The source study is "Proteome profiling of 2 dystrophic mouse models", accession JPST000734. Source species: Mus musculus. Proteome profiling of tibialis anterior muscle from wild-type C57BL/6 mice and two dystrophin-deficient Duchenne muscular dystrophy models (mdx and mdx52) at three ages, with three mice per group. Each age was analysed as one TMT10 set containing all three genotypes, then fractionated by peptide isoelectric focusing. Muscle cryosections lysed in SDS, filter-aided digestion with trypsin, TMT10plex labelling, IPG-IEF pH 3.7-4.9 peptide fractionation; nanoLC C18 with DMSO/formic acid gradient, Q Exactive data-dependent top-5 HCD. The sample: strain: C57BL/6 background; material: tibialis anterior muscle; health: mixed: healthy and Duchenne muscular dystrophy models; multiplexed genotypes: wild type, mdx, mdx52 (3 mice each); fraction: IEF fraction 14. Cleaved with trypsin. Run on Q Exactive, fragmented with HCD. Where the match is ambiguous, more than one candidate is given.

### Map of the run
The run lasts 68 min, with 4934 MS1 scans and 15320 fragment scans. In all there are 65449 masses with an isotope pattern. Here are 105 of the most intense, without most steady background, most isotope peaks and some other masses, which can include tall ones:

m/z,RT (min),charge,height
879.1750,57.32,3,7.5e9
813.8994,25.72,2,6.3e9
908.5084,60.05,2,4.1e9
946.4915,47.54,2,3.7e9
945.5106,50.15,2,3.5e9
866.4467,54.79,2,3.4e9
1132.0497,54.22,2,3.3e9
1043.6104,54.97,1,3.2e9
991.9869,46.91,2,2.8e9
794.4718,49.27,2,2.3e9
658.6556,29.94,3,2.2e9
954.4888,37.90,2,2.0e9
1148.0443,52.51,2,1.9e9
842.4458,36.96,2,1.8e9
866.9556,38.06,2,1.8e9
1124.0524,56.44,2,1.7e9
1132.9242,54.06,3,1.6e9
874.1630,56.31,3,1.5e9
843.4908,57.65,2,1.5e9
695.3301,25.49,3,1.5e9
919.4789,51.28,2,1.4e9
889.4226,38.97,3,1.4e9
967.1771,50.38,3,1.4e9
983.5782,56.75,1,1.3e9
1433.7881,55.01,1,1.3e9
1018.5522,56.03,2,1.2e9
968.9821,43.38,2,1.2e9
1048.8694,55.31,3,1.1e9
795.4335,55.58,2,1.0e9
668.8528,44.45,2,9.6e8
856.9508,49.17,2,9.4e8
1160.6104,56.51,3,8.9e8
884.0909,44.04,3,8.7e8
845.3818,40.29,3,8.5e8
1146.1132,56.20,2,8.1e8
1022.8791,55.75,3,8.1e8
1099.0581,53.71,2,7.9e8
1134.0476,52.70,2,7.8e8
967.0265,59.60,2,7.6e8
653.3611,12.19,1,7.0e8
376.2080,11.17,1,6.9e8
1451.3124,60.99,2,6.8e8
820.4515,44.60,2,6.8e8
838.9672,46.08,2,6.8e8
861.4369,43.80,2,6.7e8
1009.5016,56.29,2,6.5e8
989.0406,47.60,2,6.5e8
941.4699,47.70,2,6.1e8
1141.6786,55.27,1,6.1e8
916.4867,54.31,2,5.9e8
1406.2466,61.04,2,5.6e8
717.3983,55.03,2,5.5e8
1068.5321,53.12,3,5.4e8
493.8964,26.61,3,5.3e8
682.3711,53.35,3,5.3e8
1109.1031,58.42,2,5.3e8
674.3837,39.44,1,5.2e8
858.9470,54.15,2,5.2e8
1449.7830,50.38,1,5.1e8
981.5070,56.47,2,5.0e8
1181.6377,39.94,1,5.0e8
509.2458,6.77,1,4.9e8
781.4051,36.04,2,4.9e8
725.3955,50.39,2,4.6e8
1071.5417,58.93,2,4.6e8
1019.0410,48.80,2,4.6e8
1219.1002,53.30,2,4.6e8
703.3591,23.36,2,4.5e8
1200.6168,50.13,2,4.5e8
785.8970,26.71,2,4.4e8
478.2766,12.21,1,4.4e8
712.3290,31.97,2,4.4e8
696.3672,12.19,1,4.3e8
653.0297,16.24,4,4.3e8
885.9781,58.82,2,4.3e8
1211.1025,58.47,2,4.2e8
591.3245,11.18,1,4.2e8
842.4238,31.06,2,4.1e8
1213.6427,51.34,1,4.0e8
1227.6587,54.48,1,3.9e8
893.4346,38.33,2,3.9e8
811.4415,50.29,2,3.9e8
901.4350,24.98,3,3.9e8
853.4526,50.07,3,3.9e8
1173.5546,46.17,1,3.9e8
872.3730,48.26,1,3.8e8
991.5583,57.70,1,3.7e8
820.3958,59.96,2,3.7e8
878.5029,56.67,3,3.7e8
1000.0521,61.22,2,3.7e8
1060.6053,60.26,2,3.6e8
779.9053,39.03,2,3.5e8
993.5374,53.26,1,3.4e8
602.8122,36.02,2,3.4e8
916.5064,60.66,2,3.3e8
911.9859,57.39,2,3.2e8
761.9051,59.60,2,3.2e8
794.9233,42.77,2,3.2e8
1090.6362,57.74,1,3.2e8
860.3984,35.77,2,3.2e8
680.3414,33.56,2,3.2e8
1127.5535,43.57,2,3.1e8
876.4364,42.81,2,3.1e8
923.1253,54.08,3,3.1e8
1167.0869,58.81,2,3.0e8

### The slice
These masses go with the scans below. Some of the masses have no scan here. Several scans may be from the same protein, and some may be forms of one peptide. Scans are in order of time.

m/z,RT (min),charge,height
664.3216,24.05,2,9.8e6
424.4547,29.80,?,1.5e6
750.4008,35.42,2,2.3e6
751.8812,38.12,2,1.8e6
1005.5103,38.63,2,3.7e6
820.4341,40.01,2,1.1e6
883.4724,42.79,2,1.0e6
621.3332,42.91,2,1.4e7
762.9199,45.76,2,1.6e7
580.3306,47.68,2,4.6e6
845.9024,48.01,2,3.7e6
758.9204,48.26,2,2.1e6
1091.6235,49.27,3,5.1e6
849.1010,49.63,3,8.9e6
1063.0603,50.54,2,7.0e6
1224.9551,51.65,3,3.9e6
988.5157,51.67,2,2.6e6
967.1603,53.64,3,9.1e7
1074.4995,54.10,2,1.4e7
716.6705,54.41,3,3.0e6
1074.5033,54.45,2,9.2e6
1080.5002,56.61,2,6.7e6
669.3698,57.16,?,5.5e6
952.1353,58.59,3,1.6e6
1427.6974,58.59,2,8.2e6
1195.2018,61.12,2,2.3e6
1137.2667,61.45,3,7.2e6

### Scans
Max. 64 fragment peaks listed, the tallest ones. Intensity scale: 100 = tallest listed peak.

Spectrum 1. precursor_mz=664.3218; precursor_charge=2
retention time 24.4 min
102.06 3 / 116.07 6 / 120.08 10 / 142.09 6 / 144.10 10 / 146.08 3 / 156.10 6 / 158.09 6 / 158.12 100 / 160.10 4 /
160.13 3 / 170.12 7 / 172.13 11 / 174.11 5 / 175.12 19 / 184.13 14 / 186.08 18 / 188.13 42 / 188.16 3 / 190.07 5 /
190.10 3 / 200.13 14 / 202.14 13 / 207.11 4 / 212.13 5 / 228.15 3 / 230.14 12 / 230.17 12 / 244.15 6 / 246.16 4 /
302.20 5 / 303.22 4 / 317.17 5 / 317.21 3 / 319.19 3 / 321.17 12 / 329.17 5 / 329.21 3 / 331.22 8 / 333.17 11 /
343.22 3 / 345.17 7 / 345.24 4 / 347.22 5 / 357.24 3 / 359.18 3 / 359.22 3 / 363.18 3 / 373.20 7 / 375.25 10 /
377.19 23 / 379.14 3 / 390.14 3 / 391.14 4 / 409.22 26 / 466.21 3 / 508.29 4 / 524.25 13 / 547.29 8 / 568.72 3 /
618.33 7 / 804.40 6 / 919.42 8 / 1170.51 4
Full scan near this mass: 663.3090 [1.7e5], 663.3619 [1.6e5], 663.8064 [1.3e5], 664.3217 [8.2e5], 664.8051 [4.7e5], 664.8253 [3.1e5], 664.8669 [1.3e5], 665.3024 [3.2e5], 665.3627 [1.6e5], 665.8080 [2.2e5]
Marked peaks:
mz,ion
175.12,y1+ +R
409.22,y3+ +SF
524.25,y4+ +D
331.22,b1+ +(tmt)-T
547.29,b3+ +SE
618.33,b4+ +A
804.40,b6+ +AD
919.42,b7+ +D
158.09,y1-NH3+
303.22,a1+
102.06,Imm-E
120.08,Imm-F
230.17,whole tag
Likeliest peptide: (tmt)-TSEAADDSFR
Probability correct: 0.99
From: Chondroitin sulfate proteoglycan 4 (Cspg4, Q8VHY0)

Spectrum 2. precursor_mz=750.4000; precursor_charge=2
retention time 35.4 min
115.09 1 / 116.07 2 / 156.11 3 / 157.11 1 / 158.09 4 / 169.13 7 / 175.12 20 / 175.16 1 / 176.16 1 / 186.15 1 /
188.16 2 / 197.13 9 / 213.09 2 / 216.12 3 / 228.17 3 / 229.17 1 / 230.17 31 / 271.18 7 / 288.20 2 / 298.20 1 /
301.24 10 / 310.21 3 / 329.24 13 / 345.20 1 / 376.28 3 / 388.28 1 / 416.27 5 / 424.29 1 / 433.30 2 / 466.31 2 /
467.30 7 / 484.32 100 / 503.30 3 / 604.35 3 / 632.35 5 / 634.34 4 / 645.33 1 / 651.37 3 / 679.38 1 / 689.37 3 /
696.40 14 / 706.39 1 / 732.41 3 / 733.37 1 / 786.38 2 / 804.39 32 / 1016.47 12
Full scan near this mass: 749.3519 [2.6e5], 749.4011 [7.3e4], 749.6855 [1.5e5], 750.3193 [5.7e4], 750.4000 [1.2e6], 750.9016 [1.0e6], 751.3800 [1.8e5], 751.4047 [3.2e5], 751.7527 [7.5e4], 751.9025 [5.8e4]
Marked peaks:
mz,ion
175.12,y1+ +R
288.20,y2+ +L
484.32,y4+ +PV
696.40,y6+ +PD
329.24,b1+ +(tmt)-V
416.27,b2+ +S
503.30,b3+ +S
632.35,b4+ +E
689.37,b5+ +G
804.39,b6+ +D
1016.47,b8+ +PD
157.11,y1-H2O+
158.09,y1-NH3+
271.18,y2-NH3+
466.31,y4-H2O+
467.30,y4-NH3+
679.38,y6-NH3+
786.38,b6-H2O+
301.24,a1+
388.28,a2+
604.35,a4+
169.13,int(PV-CO)
197.13,int(PV)
213.09,int(DP)
310.21,int(PVL)
230.17,whole tag
Likeliest peptide: (tmt)-VSSEGDPDPVLR
Probability correct: 0.99
From: Probable ATP-dependent RNA helicase DHX35 (Dhx35, A2ACQ1)

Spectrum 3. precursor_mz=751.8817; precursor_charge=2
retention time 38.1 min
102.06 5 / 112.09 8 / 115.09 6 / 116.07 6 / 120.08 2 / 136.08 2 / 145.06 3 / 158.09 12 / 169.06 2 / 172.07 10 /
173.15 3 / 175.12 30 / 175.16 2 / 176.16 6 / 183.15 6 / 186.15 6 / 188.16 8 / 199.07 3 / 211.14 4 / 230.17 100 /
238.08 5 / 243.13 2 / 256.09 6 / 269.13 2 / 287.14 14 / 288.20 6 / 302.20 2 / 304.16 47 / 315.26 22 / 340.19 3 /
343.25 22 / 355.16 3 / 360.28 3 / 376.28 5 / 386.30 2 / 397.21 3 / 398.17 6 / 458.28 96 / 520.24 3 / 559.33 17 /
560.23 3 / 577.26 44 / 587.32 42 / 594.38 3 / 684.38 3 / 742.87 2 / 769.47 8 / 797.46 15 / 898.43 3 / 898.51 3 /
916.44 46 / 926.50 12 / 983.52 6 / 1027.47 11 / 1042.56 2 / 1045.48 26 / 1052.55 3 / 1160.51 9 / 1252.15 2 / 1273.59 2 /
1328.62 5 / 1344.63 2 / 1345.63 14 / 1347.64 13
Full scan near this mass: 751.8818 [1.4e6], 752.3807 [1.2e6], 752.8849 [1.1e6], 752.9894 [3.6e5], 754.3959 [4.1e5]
Marked peaks: -
Likeliest peptide: no confident match

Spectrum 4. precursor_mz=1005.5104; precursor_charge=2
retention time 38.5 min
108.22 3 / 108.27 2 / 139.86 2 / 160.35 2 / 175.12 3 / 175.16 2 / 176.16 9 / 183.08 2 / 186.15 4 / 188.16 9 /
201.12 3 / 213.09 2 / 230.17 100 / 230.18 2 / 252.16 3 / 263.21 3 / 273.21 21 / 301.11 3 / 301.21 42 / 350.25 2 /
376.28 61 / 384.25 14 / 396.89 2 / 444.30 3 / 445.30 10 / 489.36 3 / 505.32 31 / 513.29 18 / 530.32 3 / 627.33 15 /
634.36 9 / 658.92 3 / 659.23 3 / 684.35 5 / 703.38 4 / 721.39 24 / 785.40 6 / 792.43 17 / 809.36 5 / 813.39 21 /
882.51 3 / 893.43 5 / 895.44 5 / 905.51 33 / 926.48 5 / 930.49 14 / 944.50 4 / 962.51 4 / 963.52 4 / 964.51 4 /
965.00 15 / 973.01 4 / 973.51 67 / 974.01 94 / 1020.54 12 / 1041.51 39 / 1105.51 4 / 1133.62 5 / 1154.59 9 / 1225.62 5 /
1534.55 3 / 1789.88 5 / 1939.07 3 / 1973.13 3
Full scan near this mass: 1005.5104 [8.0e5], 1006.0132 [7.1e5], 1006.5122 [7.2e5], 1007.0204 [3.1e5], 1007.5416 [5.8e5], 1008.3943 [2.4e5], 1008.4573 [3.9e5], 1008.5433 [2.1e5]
Marked peaks:
mz,ion
376.28,y1+ +K(tmt)
505.32,y2+ +E
634.36,y3+ +E
721.39,y4+ +S
792.43,y5+ +A
905.51,y6+ +L
1020.54,y7+ +D
1133.62,y8+ +I
301.21,b1+ +(tmt)-A
1105.51,b8+
703.38,y4-H2O+
384.25,b2-CH4SO+
513.29,b3-CH4SO+
627.33,b4-CH4SO+
684.35,b5-CH4SO+
813.39,b6-CH4SO+
926.48,b7-CH4SO+
1041.51,b8-CH4SO+
1154.59,b9-CH4SO+
1225.62,b10-CH4SO+
273.21,a1+
973.51,prec-CH4SO++
301.11,int(ENG)
230.17,whole tag
974.01,prec-CH4SO++ 13C
Likeliest peptide: (tmt)-AM(ox)ENGEIDLASEEK(tmt)
Probability correct: 0.99
From: Oxysterol-binding protein-related protein 1 (Osbpl1a, Q91XL9)

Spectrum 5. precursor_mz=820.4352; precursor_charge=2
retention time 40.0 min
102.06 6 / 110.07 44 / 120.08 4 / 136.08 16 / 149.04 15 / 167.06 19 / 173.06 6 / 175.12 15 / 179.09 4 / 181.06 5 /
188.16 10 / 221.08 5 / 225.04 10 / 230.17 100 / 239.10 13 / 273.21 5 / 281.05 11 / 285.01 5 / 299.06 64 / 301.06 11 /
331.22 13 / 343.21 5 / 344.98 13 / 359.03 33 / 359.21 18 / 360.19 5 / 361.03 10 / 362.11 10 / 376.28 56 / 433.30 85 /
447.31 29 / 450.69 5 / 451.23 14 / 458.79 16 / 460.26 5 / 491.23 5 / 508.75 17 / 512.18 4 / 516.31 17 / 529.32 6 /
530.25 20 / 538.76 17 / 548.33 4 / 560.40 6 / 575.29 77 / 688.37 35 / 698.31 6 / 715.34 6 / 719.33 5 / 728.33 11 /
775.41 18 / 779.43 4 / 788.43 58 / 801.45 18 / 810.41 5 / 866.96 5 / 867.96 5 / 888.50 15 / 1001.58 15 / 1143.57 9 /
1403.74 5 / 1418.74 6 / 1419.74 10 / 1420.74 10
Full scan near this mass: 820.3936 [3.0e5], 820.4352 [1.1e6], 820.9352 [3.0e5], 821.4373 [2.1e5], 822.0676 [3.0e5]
Marked peaks:
mz,ion
376.28,y1+ +K(tmt)
433.30,y2+ +G
548.33,y3+ +D
359.21,b1+ +(tmt)-E
460.26,b2+ +T
575.29,b3+ +D
688.37,b4+ +L
801.45,b5+ +L
888.50,b6+ +S
775.41,y6-CH4SO+
1001.58,y8-CH4SO+
1143.57,b9-CH4SO+
331.22,a1+
788.43,prec-CH4SO++
102.06,Imm-E
230.17,whole tag
Likeliest peptide: (tmt)-ETDLLSGM(ox)DGK(tmt)
Probability correct: 0.99
From: Phospholipid-transporting ATPase ABCA1 (Abca1, P41233)

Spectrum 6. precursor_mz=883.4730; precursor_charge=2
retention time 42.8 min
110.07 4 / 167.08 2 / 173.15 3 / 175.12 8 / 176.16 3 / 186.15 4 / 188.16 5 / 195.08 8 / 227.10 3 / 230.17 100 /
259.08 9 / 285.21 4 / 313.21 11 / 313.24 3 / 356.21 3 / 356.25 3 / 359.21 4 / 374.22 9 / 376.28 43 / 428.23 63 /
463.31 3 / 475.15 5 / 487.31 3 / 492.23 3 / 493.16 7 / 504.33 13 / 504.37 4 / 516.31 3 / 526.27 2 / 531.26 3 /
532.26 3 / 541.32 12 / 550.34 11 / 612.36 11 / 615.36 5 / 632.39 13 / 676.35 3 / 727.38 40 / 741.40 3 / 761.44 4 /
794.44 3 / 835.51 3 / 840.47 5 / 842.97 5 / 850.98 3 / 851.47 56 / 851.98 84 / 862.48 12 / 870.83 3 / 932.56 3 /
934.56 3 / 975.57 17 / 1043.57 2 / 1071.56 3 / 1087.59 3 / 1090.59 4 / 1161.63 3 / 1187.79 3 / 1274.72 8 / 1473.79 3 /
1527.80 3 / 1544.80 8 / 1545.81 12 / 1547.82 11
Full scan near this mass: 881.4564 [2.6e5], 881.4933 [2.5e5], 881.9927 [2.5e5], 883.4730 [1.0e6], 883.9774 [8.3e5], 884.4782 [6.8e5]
Marked peaks:
mz,ion
376.28,y1+ +K(tmt)
504.33,y2+ +Q
632.39,y3+ +Q
761.44,y4+ +E
862.48,y5+ +T
975.57,y6+ +L
1090.59,y7+ +D
1161.63,y8+ +A
1274.72,y9+ +L
492.23,b2+ +(tmt)-M(ox)D
676.35,b4+ +LA
487.31,y2-NH3+
615.36,y3-NH3+
428.23,b2-CH4SO+
541.32,b3-CH4SO+
612.36,b4-CH4SO+
727.38,b5-CH4SO+
840.47,b6-CH4SO+
851.47,prec-CH4SO++
230.17,whole tag
851.98,prec-CH4SO++ 13C
Likeliest peptide: (tmt)-M(ox)DLADLTEQQK(tmt)
Probability correct: 0.99
From: Mitochondrial ribosome-associated GTPase 1 (Mtg1, Q8R2R6)

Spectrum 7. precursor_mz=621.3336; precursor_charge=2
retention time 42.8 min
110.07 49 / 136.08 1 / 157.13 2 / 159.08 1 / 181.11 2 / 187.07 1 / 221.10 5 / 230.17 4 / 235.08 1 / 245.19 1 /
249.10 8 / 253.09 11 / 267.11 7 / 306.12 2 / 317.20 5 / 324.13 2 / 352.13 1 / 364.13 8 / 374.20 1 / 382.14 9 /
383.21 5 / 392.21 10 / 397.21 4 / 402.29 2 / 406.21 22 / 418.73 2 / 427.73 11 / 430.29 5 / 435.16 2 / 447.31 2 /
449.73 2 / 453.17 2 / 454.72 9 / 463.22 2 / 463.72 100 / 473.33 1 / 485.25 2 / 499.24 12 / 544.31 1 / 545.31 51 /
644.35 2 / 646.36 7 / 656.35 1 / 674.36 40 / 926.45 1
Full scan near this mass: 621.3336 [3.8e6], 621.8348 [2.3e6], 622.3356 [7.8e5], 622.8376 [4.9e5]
Marked peaks:
mz,ion
245.19,y2+ +II
317.20,b1+ +(tmt)-S
430.29,b2+ +I
545.31,b3+ +D
674.36,b4+ +E
406.21,b5++ +H
926.45,b6+ +D
463.72,b6++
499.24,b7++ +A
656.35,b4-H2O+
397.21,b5-H2O++
454.72,b6-H2O++
402.29,a2+
646.36,a4+
159.08,int(DA-CO)
187.07,int(DA)
249.10,int(EH-H2O)
253.09,int(HD)
267.11,int(EH)
324.13,int(HDA)
364.13,int(DEH-H2O)
382.14,int(DEH)
453.17,int(EHDA)
110.07,Imm-H
230.17,whole tag
Likeliest peptide: (tmt)-SIDEHDAII
Probability correct: 0.99
From: Porimin (Tmem123, Q91Z22)

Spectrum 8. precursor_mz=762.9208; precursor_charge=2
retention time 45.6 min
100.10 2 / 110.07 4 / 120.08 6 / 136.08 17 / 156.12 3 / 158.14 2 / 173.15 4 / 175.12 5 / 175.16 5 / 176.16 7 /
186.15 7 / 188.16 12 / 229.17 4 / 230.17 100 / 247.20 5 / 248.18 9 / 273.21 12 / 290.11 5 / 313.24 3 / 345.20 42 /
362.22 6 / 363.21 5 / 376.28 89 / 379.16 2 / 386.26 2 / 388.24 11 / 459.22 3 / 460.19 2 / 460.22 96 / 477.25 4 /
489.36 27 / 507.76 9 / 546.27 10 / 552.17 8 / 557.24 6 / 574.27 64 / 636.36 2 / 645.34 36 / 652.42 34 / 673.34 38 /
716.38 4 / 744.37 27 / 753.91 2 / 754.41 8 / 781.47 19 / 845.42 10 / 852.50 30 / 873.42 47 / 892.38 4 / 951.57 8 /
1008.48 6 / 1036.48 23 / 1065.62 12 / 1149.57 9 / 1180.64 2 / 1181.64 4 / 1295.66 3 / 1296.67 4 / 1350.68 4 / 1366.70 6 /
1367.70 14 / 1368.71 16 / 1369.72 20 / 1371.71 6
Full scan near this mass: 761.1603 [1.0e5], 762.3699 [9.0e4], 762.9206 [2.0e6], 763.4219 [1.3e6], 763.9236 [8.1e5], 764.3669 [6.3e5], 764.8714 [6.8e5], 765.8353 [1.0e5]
Marked peaks:
mz,ion
376.28,y1+ +K(tmt)
489.36,y2+ +L
652.42,y3+ +Y
781.47,y4+ +E
852.50,y5+ +A
951.57,y6+ +V
1065.62,y7+ +N
1180.64,y8+ +D
345.20,b1+ +(tmt)-D
460.22,b2+ +D
574.27,b3+ +N
673.34,b4+ +V
744.37,b5+ +A
873.42,b6+ +E
1036.48,b7+ +Y
1149.57,b8+ +L
557.24,b3-NH3+
546.27,a3+
645.34,a4+
716.38,a5+
845.42,a6+
1008.48,a7+
753.91,prec-H2O++
754.41,prec-NH3++
136.08,Imm-Y
230.17,whole tag
Likeliest peptide: (tmt)-DDNVAEYLK(tmt)
Probability correct: 0.99
From: Transmembrane and coiled-coil domains protein 1 (Tmcc1, Q69ZZ6) (or a close relative)

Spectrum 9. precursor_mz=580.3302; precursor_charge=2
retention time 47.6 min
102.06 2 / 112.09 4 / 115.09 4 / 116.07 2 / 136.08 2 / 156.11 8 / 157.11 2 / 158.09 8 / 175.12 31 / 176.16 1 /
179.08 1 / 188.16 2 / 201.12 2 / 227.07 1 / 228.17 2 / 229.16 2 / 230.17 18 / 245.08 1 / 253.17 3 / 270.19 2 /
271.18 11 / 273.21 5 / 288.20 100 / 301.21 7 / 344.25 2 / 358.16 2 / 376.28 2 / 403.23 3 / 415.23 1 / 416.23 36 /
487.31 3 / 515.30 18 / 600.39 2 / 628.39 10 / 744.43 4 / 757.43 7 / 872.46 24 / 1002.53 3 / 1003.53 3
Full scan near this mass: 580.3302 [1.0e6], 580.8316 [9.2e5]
Marked peaks:
mz,ion
175.12,y1+ +R
288.20,y2+ +L
403.23,y3+ +D
744.43,y6+ +VLE
301.21,b1+ +(tmt)-A
416.23,b2+ +D
515.30,b3+ +V
628.39,b4+ +L
757.43,b5+ +E
872.46,b6+ +D
157.11,y1-H2O+
158.09,y1-NH3+
270.19,y2-H2O+
271.18,y2-NH3+
273.21,a1+
487.31,a3+
600.39,a4+
227.07,int(ED-H2O)
245.08,int(ED)
358.16,int(LED)
102.06,Imm-E
112.09,Imm-R-NH3
230.17,whole tag
Likeliest peptide: (tmt)-ADVLEDLR
Probability correct: 0.99
From: L-seryl-tRNA(Sec) kinase (Pstk, Q8BP74)

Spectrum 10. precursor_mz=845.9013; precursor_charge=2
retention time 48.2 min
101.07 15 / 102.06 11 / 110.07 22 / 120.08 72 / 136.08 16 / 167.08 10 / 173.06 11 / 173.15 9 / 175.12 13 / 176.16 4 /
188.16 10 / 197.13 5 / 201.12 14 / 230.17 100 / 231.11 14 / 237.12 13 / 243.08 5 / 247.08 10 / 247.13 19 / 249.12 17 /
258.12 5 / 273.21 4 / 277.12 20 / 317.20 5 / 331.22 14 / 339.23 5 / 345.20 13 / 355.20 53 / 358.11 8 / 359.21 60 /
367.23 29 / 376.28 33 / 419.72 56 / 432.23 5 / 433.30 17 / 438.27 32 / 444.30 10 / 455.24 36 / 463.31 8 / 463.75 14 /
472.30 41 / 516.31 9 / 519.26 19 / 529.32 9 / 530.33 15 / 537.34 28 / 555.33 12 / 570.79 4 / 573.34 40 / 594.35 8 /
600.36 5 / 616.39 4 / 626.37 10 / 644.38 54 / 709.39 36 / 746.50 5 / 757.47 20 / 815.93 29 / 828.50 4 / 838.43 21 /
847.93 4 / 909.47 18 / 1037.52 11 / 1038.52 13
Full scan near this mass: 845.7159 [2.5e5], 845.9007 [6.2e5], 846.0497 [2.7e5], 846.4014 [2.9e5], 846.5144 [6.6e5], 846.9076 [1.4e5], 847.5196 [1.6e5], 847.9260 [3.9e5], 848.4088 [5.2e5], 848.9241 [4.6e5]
Marked peaks:
mz,ion
247.13,y2+ +DI
367.23,b1+ +(tmt)-H
438.27,b2+ +A
537.34,b3+ +V
594.35,b4+ +G
709.39,b5+ +D
838.43,b6+ +E
419.72,b6++
909.47,b7+ +A
455.24,b7++
1037.52,b8+ +Q
519.26,b8++
339.23,a1+
101.07,Imm-Q
102.06,Imm-E
110.07,Imm-H
120.08,Imm-F
230.17,whole tag
1038.52,b8+ 13C
Likeliest peptide: (tmt)-HAVGDEAQFEMDI
Probability correct: 0.99
From: Eukaryotic translation initiation factor 4E-binding protein 2 (Eif4ebp2, P70445)

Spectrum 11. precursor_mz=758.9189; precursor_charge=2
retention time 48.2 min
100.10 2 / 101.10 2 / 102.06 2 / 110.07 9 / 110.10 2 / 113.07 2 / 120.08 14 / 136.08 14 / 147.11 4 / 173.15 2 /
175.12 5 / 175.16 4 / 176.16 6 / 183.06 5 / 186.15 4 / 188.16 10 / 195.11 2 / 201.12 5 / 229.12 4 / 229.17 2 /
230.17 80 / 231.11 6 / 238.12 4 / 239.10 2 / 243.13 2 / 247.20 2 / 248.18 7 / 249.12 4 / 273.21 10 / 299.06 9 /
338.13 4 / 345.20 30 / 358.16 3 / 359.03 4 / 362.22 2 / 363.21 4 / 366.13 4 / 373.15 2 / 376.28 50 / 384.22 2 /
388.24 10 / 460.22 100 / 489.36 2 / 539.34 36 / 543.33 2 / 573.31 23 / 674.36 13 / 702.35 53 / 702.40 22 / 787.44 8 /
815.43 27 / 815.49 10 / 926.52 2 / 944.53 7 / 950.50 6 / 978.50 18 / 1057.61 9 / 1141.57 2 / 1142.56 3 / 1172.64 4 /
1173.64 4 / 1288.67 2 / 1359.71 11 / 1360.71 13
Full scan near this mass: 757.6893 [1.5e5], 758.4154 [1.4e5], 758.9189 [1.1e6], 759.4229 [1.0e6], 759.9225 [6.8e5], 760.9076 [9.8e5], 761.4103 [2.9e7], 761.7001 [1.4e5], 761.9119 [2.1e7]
Marked peaks:
mz,ion
376.28,y1+ +K(tmt)
539.34,y2+ +Y
702.40,y3+ +Y
815.49,y4+ +L
944.53,y5+ +E
1057.61,y6+ +L
1172.64,y7+ +D
345.20,b1+ +(tmt)-D
460.22,b2+ +D
573.31,b3+ +L
702.35,b4+ +E
978.50,b6+ +LY
1141.57,b7+ +Y
926.52,y5-H2O+
674.36,a4+
950.50,a6+
201.12,int(DL-CO)
229.12,int(DL)
243.13,int(LE)
358.16,int(DLE)
102.06,Imm-E
136.08,Imm-Y
230.17,whole tag
1173.64,y7+ 13C
Likeliest peptide: (tmt)-DDLELYYK(tmt)
Probability correct: 0.99
From: Conserved oligomeric Golgi complex subunit 2 (Cog2, Q921L5)

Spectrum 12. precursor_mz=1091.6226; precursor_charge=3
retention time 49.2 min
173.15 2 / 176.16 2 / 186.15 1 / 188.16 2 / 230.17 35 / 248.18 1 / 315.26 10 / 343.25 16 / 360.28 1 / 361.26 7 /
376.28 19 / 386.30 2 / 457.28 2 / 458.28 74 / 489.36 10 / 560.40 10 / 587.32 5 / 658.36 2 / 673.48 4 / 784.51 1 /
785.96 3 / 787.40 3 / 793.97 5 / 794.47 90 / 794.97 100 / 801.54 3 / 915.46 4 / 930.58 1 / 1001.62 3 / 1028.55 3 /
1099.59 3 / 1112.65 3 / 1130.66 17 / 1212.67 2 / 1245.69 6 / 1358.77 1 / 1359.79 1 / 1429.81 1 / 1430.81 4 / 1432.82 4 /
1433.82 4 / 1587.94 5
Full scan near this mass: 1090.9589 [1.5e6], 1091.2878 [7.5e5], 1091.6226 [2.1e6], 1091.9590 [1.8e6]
Marked peaks:
mz,ion
376.28,y1+ +K(tmt)
489.36,y2+ +L
560.40,y3+ +A
673.48,y4+ +L
801.54,y5+ +Q
930.58,y6+ +E
1001.62,y7+ +A
1130.66,y8+ +E
1245.69,y9+ +D
1358.77,y10+ +L
784.51,y5-NH3+
457.28,y6-NH3++
1112.65,y8-H2O+
230.17,whole tag
Likeliest peptide: (tmt)-NMEQTVK(tmt)DLQLRLDEAEQLALK(tmt)
Probability correct: 0.90
From: Myosin-2 (Myh2, G3UW82)

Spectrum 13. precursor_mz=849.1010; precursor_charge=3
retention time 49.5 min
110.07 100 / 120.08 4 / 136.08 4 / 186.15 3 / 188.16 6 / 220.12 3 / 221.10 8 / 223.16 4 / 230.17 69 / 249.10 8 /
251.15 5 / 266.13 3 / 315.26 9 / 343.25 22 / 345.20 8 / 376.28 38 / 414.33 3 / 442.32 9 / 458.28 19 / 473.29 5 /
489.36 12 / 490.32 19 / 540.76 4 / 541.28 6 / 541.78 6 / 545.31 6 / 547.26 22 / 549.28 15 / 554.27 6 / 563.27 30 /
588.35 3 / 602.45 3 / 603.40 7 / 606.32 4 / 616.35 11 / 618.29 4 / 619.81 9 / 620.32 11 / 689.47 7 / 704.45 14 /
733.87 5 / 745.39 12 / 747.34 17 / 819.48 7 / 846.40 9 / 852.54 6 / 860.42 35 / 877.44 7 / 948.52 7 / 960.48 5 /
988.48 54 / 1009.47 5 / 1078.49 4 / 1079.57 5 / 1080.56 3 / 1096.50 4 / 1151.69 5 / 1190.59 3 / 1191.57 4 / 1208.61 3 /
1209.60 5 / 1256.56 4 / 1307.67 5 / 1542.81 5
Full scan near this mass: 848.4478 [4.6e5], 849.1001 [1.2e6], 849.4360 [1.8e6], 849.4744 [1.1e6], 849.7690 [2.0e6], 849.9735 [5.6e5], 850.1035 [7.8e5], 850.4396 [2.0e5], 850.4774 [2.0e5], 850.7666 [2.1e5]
Marked peaks:
mz,ion
376.28,y1+ +K(tmt)
490.32,y2+ +N
603.40,y3+ +L
704.45,y4+ +T
819.48,y5+ +D
948.52,y6+ +E
1208.61,y8+ +EM
1307.67,y9+ +V
343.25,b1+ +(tmt)-L
458.28,b2+ +D
545.31,b3+ +S
616.35,b4+ +A
745.39,b5+ +E
860.42,b6+ +D
988.48,b7+ +Q
563.27,b8++ +H
619.81,b9++ +L
733.87,b11++ +VE
473.29,y2-NH3+
1190.59,y8-H2O+
1191.57,y8-NH3+
554.27,b8-H2O++
315.26,a1+
588.35,a4+
960.48,a7+
223.16,int(HL-CO)
251.15,int(HL)
266.13,int(QH)
110.07,Imm-H
230.17,whole tag
620.32,b9++ 13C
1209.60,y8+ 13C
Likeliest peptide: (tmt)-LDSAEDQHLVEMEDTLNK(tmt)
Probability correct: 0.99
From: CAP-Gly domain-containing linker protein 1 (Clip1, Q922J3)

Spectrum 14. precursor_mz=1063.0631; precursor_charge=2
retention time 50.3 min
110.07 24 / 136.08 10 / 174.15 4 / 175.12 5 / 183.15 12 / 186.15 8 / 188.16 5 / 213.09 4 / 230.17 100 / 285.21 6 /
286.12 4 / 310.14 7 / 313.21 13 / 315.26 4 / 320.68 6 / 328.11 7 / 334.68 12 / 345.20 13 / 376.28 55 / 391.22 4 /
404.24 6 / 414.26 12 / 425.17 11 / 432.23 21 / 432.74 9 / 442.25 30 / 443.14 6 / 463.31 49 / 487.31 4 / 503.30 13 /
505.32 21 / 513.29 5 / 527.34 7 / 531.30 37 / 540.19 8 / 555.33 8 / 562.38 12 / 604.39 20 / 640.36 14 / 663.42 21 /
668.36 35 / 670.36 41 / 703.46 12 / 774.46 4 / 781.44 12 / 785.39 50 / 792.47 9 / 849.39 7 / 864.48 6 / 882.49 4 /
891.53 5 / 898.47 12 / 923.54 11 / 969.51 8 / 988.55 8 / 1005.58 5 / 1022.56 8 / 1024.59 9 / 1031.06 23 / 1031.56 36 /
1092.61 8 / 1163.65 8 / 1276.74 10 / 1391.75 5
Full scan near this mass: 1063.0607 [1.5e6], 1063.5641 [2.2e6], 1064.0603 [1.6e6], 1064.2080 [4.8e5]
Marked peaks:
mz,ion
376.28,y1+ +K(tmt)
463.31,y2+ +S
562.38,y3+ +V
663.42,y4+ +T
792.47,y5+ +E
891.53,y6+ +V
1005.58,y7+ +N
1092.61,y8+ +S
1163.65,y9+ +A
1276.74,y10+ +L
1391.75,y11+ +D
849.39,b5+
774.46,y5-H2O+
988.55,y7-NH3+
442.25,b2-CH4SO+
555.33,b3-CH4SO+
670.36,b4-CH4SO+
785.39,b5-CH4SO+
898.47,b6-CH4SO+
969.51,b7-CH4SO+
1031.06,prec-CH4SO++
230.17,whole tag
1031.56,prec-CH4SO++ 13C
Likeliest peptide: (tmt)-M(ox)EIDDLASNVETVSK(tmt)
Probability correct: 0.99
From: Myosin-2 (Myh2, G3UW82)

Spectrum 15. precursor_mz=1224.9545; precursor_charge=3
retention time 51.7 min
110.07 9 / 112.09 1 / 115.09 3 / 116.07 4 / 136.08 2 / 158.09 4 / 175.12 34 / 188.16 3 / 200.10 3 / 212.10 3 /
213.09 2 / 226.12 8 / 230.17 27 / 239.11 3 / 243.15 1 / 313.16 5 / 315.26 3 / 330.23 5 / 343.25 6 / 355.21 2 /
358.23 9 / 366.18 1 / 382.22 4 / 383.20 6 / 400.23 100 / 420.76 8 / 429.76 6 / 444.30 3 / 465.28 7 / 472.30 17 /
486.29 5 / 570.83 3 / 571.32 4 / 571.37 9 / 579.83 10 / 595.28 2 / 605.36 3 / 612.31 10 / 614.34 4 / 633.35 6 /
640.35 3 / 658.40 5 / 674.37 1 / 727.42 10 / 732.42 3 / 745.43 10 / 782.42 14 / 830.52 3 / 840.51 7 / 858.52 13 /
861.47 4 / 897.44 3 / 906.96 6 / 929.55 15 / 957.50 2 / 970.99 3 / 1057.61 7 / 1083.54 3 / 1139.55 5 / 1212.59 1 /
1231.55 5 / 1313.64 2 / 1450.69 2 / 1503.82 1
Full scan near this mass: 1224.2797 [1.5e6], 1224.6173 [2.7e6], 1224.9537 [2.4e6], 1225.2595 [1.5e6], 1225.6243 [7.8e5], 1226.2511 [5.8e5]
Marked peaks:
mz,ion
175.12,y1+ +R
400.23,y3+ +PQ
612.31,y5+ +PD
782.42,y7+ +GI
897.44,y8+ +D
1083.54,y10+ +SV
1212.59,y11+ +E
1313.64,y12+ +T
1450.69,y13+ +H
343.25,b1+ +(tmt)-L
472.30,b2+ +E
571.37,b3+ +V
658.40,b4+ +S
745.43,b5+ +S
858.52,b6+ +L
929.55,b7+ +A
1057.61,b8+ +Q
158.09,y1-NH3+
382.22,y3-H2O+
383.20,y3-NH3+
595.28,y5-NH3+
727.42,b5-H2O+
840.51,b6-H2O+
315.26,a1+
444.30,a2+
830.52,a6+
200.10,int(AQ)
213.09,int(PD)
226.12,int(PQ)
239.11,int(HT)
110.07,Imm-H
112.09,Imm-R-NH3
230.17,whole tag
Likeliest peptide: (tmt)-LEVSSLAQTSSAVASSTDGSIHTESVDGIPDPQR selected as M+2
Probability correct: 0.99
From: Transmembrane and coiled-coil domains protein 1 (Tmcc1, Q69ZZ6)

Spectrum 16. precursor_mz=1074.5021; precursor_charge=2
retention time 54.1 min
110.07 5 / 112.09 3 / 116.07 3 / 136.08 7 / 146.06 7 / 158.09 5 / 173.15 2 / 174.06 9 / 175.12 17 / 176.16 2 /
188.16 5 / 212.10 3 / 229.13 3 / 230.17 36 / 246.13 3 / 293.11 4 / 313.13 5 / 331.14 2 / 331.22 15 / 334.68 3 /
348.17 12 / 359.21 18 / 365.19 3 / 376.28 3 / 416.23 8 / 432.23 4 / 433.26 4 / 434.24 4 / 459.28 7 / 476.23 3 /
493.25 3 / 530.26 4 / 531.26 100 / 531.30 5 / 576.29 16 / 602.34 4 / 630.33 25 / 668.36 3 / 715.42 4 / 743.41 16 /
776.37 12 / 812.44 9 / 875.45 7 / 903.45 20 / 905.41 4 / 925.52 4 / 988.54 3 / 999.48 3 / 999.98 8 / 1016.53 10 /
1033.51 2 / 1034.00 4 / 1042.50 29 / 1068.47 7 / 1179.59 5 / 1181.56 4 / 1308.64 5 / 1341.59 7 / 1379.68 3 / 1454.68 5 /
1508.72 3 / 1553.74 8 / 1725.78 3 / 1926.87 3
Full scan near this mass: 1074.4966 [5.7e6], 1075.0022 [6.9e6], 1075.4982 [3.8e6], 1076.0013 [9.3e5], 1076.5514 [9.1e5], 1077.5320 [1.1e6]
Marked peaks:
mz,ion
175.12,y1+ +R
365.19,y2+ +W(kyn)
493.25,y3+ +Q
359.21,b1+ +(tmt)-E
416.23,b2+ +G
531.26,b3+ +D
630.33,b4+ +V
743.41,b5+ +L
903.45,b6+ +C(cam)
1016.53,b7+ +I
1179.59,b8+ +Y
1308.64,b9+ +E
1379.68,b10+ +A
1508.72,b11+ +E
158.09,y1-NH3+
348.17,y2-NH3+
476.23,y3-NH3+
576.29,y4-CH4SO+
776.37,y6-CH4SO+
905.41,y7-CH4SO+
1068.47,y8-CH4SO+
1181.56,y9-CH4SO+
1341.59,y10-CH4SO+
1454.68,y11-CH4SO+
1553.74,y12-CH4SO+
1725.78,y14-CH4SO+
331.22,a1+
602.34,a4+
715.42,a5+
875.45,a6+
988.54,a7+
1042.50,prec-CH4SO++
293.11,int(YE)
112.09,Imm-R-NH3
136.08,Imm-Y
230.17,whole tag
Likeliest peptide: (tmt)-EGDVLC(cam)IYEAEM(ox)QW(kyn)R
Probability correct: 0.90
From: NADH dehydrogenase [ubiquinone] 1 beta subcomplex subunit 10 (Ndufb10, Q9DCS9)

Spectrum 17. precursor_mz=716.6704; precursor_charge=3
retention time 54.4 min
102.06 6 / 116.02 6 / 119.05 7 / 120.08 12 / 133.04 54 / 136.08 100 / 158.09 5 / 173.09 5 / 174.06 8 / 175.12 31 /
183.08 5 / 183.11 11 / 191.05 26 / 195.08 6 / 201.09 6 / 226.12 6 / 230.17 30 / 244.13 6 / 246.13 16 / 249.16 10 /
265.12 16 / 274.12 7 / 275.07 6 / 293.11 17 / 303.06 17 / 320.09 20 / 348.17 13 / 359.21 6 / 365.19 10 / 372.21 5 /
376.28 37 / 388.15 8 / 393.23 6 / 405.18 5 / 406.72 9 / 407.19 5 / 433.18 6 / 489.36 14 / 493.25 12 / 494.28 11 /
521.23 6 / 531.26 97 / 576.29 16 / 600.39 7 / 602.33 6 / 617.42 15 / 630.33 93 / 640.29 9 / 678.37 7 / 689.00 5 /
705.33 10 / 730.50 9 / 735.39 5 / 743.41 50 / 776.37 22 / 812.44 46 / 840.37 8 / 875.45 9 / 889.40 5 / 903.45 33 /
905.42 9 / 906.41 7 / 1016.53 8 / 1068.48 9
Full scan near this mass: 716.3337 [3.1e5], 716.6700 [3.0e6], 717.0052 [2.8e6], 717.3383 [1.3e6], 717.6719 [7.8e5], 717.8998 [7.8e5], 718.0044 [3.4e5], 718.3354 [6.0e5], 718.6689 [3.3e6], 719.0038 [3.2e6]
The same neutral mass as scan 16, at another charge and at about the same time. The peaks in common include scan 16's b3+, b4+, b5+, b6+, b7+, y1+, y2+ and y3+.
Marked peaks:
mz,ion
175.12,y1+ +R
365.19,y2+ +W(kyn)
493.25,y3+ +Q
640.29,y4+ +M(ox)
840.37,y6+ +AE
359.21,b1+ +(tmt)-E
531.26,b3+ +GD
630.33,b4+ +V
743.41,b5+ +L
903.45,b6+ +C(cam)
1016.53,b7+ +I
158.09,y1-NH3+
348.17,y2-NH3+
576.29,y4-CH4SO+
705.33,y5-CH4SO+
776.37,y6-CH4SO+
1068.48,y8-CH4SO+
602.33,a4+
875.45,a6+
173.09,int(EA-CO)
183.08,int(EA-H2O)
201.09,int(EA)
246.13,int(LC(cam)-CO)
265.12,int(YE-CO)
274.12,int(LC(cam))
293.11,int(YE)
102.06,Imm-E
133.04,Imm-C(cam)
136.08,Imm-Y
230.17,whole tag
Likeliest peptide: (tmt)-EGDVLC(cam)IYEAEM(ox)QW(kyn)R
Probability correct: 0.90
From: NADH dehydrogenase [ubiquinone] 1 beta subcomplex subunit 10 (Ndufb10, Q9DCS9)

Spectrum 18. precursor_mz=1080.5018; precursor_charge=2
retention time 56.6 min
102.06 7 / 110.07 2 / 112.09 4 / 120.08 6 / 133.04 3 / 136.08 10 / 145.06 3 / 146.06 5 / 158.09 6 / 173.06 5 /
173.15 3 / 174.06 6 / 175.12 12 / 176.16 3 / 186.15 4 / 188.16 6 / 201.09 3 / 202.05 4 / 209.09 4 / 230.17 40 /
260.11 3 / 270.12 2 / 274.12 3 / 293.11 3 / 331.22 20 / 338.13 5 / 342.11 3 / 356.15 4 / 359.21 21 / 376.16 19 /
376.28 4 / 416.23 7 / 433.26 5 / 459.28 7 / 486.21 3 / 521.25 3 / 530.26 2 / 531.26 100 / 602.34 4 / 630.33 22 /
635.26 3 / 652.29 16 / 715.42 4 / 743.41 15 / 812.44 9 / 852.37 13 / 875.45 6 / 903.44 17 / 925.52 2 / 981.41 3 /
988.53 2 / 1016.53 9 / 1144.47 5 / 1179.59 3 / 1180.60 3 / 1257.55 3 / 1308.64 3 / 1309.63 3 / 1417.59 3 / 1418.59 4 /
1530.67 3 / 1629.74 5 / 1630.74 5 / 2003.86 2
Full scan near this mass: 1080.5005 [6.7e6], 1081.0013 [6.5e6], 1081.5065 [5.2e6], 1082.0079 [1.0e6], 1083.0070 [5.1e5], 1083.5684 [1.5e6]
Relative to scan 16, the neutral mass is about 12.00 Da heavier. Recurring here: scan 16's b3+, b4+, b5+, b6+, b7+, b8+, b9+ and y1+.
Marked peaks:
mz,ion
175.12,y1+ +R
521.25,y3+ +QW(diox)
652.29,y4+ +M
852.37,y6+ +AE
981.41,y7+ +E
1144.47,y8+ +Y
1257.55,y9+ +I
1417.59,y10+ +C(cam)
1530.67,y11+ +L
1629.74,y12+ +V
359.21,b1+ +(tmt)-E
416.23,b2+ +G
531.26,b3+ +D
630.33,b4+ +V
743.41,b5+ +L
903.44,b6+ +C(cam)
1016.53,b7+ +I
1179.59,b8+ +Y
1308.64,b9+ +E
158.09,y1-NH3+
376.16,y2-NH3+
635.26,y4-NH3+
331.22,a1+
602.34,a4+
715.42,a5+
875.45,a6+
988.53,a7+
145.06,int(GD-CO)
173.06,int(GD)
201.09,int(EA)
260.11,int(MQ)
274.12,int(LC(cam))
293.11,int(YE)
102.06,Imm-E
112.09,Imm-R-NH3
133.04,Imm-C(cam)
136.08,Imm-Y
230.17,whole tag
1180.60,b8+ 13C
1418.59,y10+ 13C
1630.74,y12+ 13C
Likeliest peptide: (tmt)-EGDVLC(cam)IYEAEMQW(diox)R
Probability correct: 0.90
From: NADH dehydrogenase [ubiquinone] 1 beta subcomplex subunit 10 (Ndufb10, Q9DCS9)

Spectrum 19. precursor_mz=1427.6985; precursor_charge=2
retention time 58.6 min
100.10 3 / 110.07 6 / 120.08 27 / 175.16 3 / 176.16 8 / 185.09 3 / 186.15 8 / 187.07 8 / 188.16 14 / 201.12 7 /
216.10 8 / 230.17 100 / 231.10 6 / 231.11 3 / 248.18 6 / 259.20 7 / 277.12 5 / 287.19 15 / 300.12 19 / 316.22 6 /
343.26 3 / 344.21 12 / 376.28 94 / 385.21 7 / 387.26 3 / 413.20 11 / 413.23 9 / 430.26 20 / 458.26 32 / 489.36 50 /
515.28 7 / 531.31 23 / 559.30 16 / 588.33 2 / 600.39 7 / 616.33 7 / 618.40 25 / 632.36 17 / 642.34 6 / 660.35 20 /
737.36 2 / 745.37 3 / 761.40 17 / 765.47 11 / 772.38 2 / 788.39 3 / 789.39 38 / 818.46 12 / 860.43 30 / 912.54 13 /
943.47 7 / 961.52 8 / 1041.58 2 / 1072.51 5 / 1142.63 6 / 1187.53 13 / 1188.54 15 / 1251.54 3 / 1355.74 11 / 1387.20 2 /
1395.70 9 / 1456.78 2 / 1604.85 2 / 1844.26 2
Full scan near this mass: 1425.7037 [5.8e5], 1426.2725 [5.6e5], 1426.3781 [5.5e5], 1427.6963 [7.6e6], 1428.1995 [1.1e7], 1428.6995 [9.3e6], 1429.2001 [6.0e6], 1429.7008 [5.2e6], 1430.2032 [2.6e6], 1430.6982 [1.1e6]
Marked peaks:
mz,ion
376.28,y1+ +K(tmt)
489.36,y2+ +I
618.40,y3+ +E
765.47,y4+ +F
912.54,y5+ +F
1041.58,y6+ +E
1142.63,y7+ +T
1355.74,y10+ +GGV
1456.78,y11+ +T
287.19,b1+ +(tmt)-G
344.21,b2+ +G
458.26,b3+ +N
559.30,b4+ +T
660.35,b5+ +T
789.39,b6+ +E
860.43,b7+ +A
1251.54,b10+ +M(ox)ED
600.39,y3-H2O+
642.34,b5-H2O+
943.47,b8-CH4SO+
1072.51,b9-CH4SO+
1187.53,b10-CH4SO+
259.20,a1+
316.22,a2+
430.26,a3+
531.31,a4+
632.36,a5+
761.40,a6+
1395.70,prec-CH4SO++
201.12,int(VT)
216.10,int(NT)
231.10,int(TE)
277.12,int(EF)
120.08,Imm-F
230.17,whole tag
1188.54,b10-CH4SO+ 13C
Likeliest peptide: (tmt)-GGNTTEAM(ox)EDFTGGVTEFFEIK(tmt)
Probability correct: 0.99
From: Calpain-3 (Capn3, Q64691)

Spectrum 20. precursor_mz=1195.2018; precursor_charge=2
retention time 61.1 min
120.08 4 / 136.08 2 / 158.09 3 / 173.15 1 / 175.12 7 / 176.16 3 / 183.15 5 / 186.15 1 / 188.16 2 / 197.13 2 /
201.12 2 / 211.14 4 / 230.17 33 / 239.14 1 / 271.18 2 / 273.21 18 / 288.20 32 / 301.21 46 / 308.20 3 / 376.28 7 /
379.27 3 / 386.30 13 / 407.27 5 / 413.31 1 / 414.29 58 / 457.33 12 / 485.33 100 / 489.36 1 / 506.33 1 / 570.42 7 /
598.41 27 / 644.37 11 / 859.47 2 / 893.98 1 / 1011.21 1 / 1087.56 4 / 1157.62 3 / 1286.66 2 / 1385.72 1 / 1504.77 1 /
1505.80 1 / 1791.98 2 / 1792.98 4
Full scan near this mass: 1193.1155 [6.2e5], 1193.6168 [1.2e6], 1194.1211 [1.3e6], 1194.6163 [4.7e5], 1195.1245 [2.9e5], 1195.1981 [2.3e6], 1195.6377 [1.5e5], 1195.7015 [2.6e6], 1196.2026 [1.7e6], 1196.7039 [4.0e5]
Marked peaks:
mz,ion
175.12,y1+ +R
288.20,y2+ +L
644.37,y5+ +QLD
1157.62,y10+
1286.66,y11+ +E
1385.72,y12+ +V
1791.98,y16+
301.21,b1+ +(tmt)-A
414.29,b2+ +L
485.33,b3+ +A
598.41,b4+ +L
158.09,y1-NH3+
271.18,y2-NH3+
273.21,a1+
386.30,a2+
457.33,a3+
570.42,a4+
183.15,int(LP-CO)
211.14,int(LP)
308.20,int(LPP)
407.27,int(PPLV)
506.33,int(PPLVV)
230.17,whole tag
Likeliest peptide: (tmt)-ALALPPLVVEGIEVDQLDLR
Probability correct: 0.99
From: General transcription factor IIIC, polypeptide 3 (Gtf3c3, Q3TMP1)

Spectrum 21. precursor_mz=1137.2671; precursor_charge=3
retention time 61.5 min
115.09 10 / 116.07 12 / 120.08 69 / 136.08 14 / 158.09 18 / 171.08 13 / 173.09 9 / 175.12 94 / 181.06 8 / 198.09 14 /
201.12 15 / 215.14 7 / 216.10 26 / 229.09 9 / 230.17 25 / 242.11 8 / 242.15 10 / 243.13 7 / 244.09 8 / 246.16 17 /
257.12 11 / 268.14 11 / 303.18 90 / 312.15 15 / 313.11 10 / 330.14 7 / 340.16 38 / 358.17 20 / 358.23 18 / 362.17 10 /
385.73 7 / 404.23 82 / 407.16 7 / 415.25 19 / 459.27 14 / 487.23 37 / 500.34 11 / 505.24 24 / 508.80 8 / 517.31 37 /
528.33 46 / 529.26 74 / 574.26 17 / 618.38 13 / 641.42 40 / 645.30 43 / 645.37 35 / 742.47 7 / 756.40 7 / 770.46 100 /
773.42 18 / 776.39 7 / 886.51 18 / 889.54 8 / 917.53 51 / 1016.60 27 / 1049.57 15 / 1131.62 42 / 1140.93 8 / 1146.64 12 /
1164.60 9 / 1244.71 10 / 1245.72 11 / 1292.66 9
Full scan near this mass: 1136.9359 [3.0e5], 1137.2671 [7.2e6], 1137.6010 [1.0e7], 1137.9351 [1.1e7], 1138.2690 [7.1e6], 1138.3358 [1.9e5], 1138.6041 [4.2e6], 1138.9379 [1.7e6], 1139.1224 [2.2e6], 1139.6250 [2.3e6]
Marked peaks:
mz,ion
175.12,y1+ +R
246.16,y2+ +A
303.18,y3+ +G
404.23,y4+ +T
517.31,y5+ +L
645.37,y6+ +Q
773.42,y7+ +Q
886.51,y8+ +L
1049.57,y9+ +Y
1164.60,y10+ +D
1292.66,y11+ +Q
358.23,b1+ +(tmt)-Q
415.25,b2+ +G
528.33,b3+ +L
641.42,b4+ +L
770.46,b5+ +E
917.53,b6+ +F
1016.60,b7+ +V
1131.62,b8+ +D
1244.71,b9+ +I
158.09,y1-NH3+
756.40,y7-NH3+
500.34,a3+
742.47,a5+
889.54,a6+
173.09,int(TA)
198.09,int(TN-H2O)
215.14,int(IT)
216.10,int(TN)
229.09,int(NN)
242.15,int(IQ)
243.13,int(LE)
244.09,int(QD)
257.12,int(QQ)
330.14,int(TNN)
362.17,int(FVD)
407.16,int(QDY)
120.08,Imm-F
136.08,Imm-Y
230.17,whole tag
1245.72,b9+ 13C
Likeliest peptide: (tmt)-QGLLEFVDITATNNTSAIQDYLQQLTGAR
Probability correct: 0.99
From: Glutaredoxin-1 (Glrx, Q9QUH0)

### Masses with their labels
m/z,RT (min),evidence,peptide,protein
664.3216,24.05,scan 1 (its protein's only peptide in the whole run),(tmt)-TSEAADDSFR,Cspg4 (rests on one peptide)
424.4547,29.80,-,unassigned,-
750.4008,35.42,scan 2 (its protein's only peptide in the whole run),(tmt)-VSSEGDPDPVLR,Dhx35 (rests on one peptide)
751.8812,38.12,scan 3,unassigned,-
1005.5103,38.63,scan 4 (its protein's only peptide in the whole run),(tmt)-AM(ox)ENGEIDLASEEK(tmt),Osbpl1a (rests on one peptide)
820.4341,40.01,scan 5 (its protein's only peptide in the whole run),(tmt)-ETDLLSGM(ox)DGK(tmt),Abca1 (rests on one peptide)
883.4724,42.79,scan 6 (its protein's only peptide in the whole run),(tmt)-M(ox)DLADLTEQQK(tmt),Mtg1 (rests on one peptide)
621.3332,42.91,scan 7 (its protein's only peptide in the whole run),(tmt)-SIDEHDAII,Tmem123 (rests on one peptide)
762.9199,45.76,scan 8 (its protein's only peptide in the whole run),(tmt)-DDNVAEYLK(tmt),Tmcc1 (or a close relative) (rests on one peptide)
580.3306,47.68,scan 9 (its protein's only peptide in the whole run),(tmt)-ADVLEDLR,Pstk (rests on one peptide)
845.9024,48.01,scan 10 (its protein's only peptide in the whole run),(tmt)-HAVGDEAQFEMDI,Eif4ebp2 (rests on one peptide)
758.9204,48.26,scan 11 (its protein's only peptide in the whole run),(tmt)-DDLELYYK(tmt),Cog2 (rests on one peptide)
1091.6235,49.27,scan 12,(tmt)-NMEQTVK(tmt)DLQLRLDEAEQLALK(tmt),Myh2
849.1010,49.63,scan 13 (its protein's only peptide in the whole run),(tmt)-LDSAEDQHLVEMEDTLNK(tmt),Clip1 (rests on one peptide)
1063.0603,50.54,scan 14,(tmt)-M(ox)EIDDLASNVETVSK(tmt),Myh2
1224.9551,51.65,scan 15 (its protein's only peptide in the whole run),(tmt)-LEVSSLAQTSSAVASSTDGSIHTESVDGIPDPQR selected as M+2,Tmcc1 (rests on one peptide)
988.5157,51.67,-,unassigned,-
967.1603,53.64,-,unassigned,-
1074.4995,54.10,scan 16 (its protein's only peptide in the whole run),(tmt)-EGDVLC(cam)IYEAEM(ox)QW(kyn)R,Ndufb10 (rests on one peptide)
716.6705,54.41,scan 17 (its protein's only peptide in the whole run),(tmt)-EGDVLC(cam)IYEAEM(ox)QW(kyn)R,Ndufb10 (rests on one peptide)
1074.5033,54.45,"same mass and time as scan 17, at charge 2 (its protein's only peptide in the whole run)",(tmt)-EGDVLC(cam)IYEAEM(ox)QW(kyn)R,Ndufb10 (rests on one peptide)
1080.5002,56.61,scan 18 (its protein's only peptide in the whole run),(tmt)-EGDVLC(cam)IYEAEMQW(diox)R,Ndufb10 (rests on one peptide)
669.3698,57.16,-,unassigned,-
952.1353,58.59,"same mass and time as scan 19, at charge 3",(tmt)-GGNTTEAM(ox)EDFTGGVTEFFEIK(tmt),Capn3
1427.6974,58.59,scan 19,(tmt)-GGNTTEAM(ox)EDFTGGVTEFFEIK(tmt),Capn3
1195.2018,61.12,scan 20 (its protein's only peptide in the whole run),(tmt)-ALALPPLVVEGIEVDQLDLR,Gtf3c3 (rests on one peptide)
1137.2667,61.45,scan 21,(tmt)-QGLLEFVDITATNNTSAIQDYLQQLTGAR,Glrx

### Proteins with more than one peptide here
- Scans 8 and 15: 2 peptides of Transmembrane and coiled-coil domains protein 1 (Tmcc1, Q69ZZ6). These scans cover residues 192-225 and 252-260 of its 649 residues. 1 of the peptides could also come from a close relative.
- Scans 12 and 14: 2 peptides of Myosin-2 (Myh2, G3UW82). These scans cover residues 1233-1247 and 1792-1813 of its 1942 residues.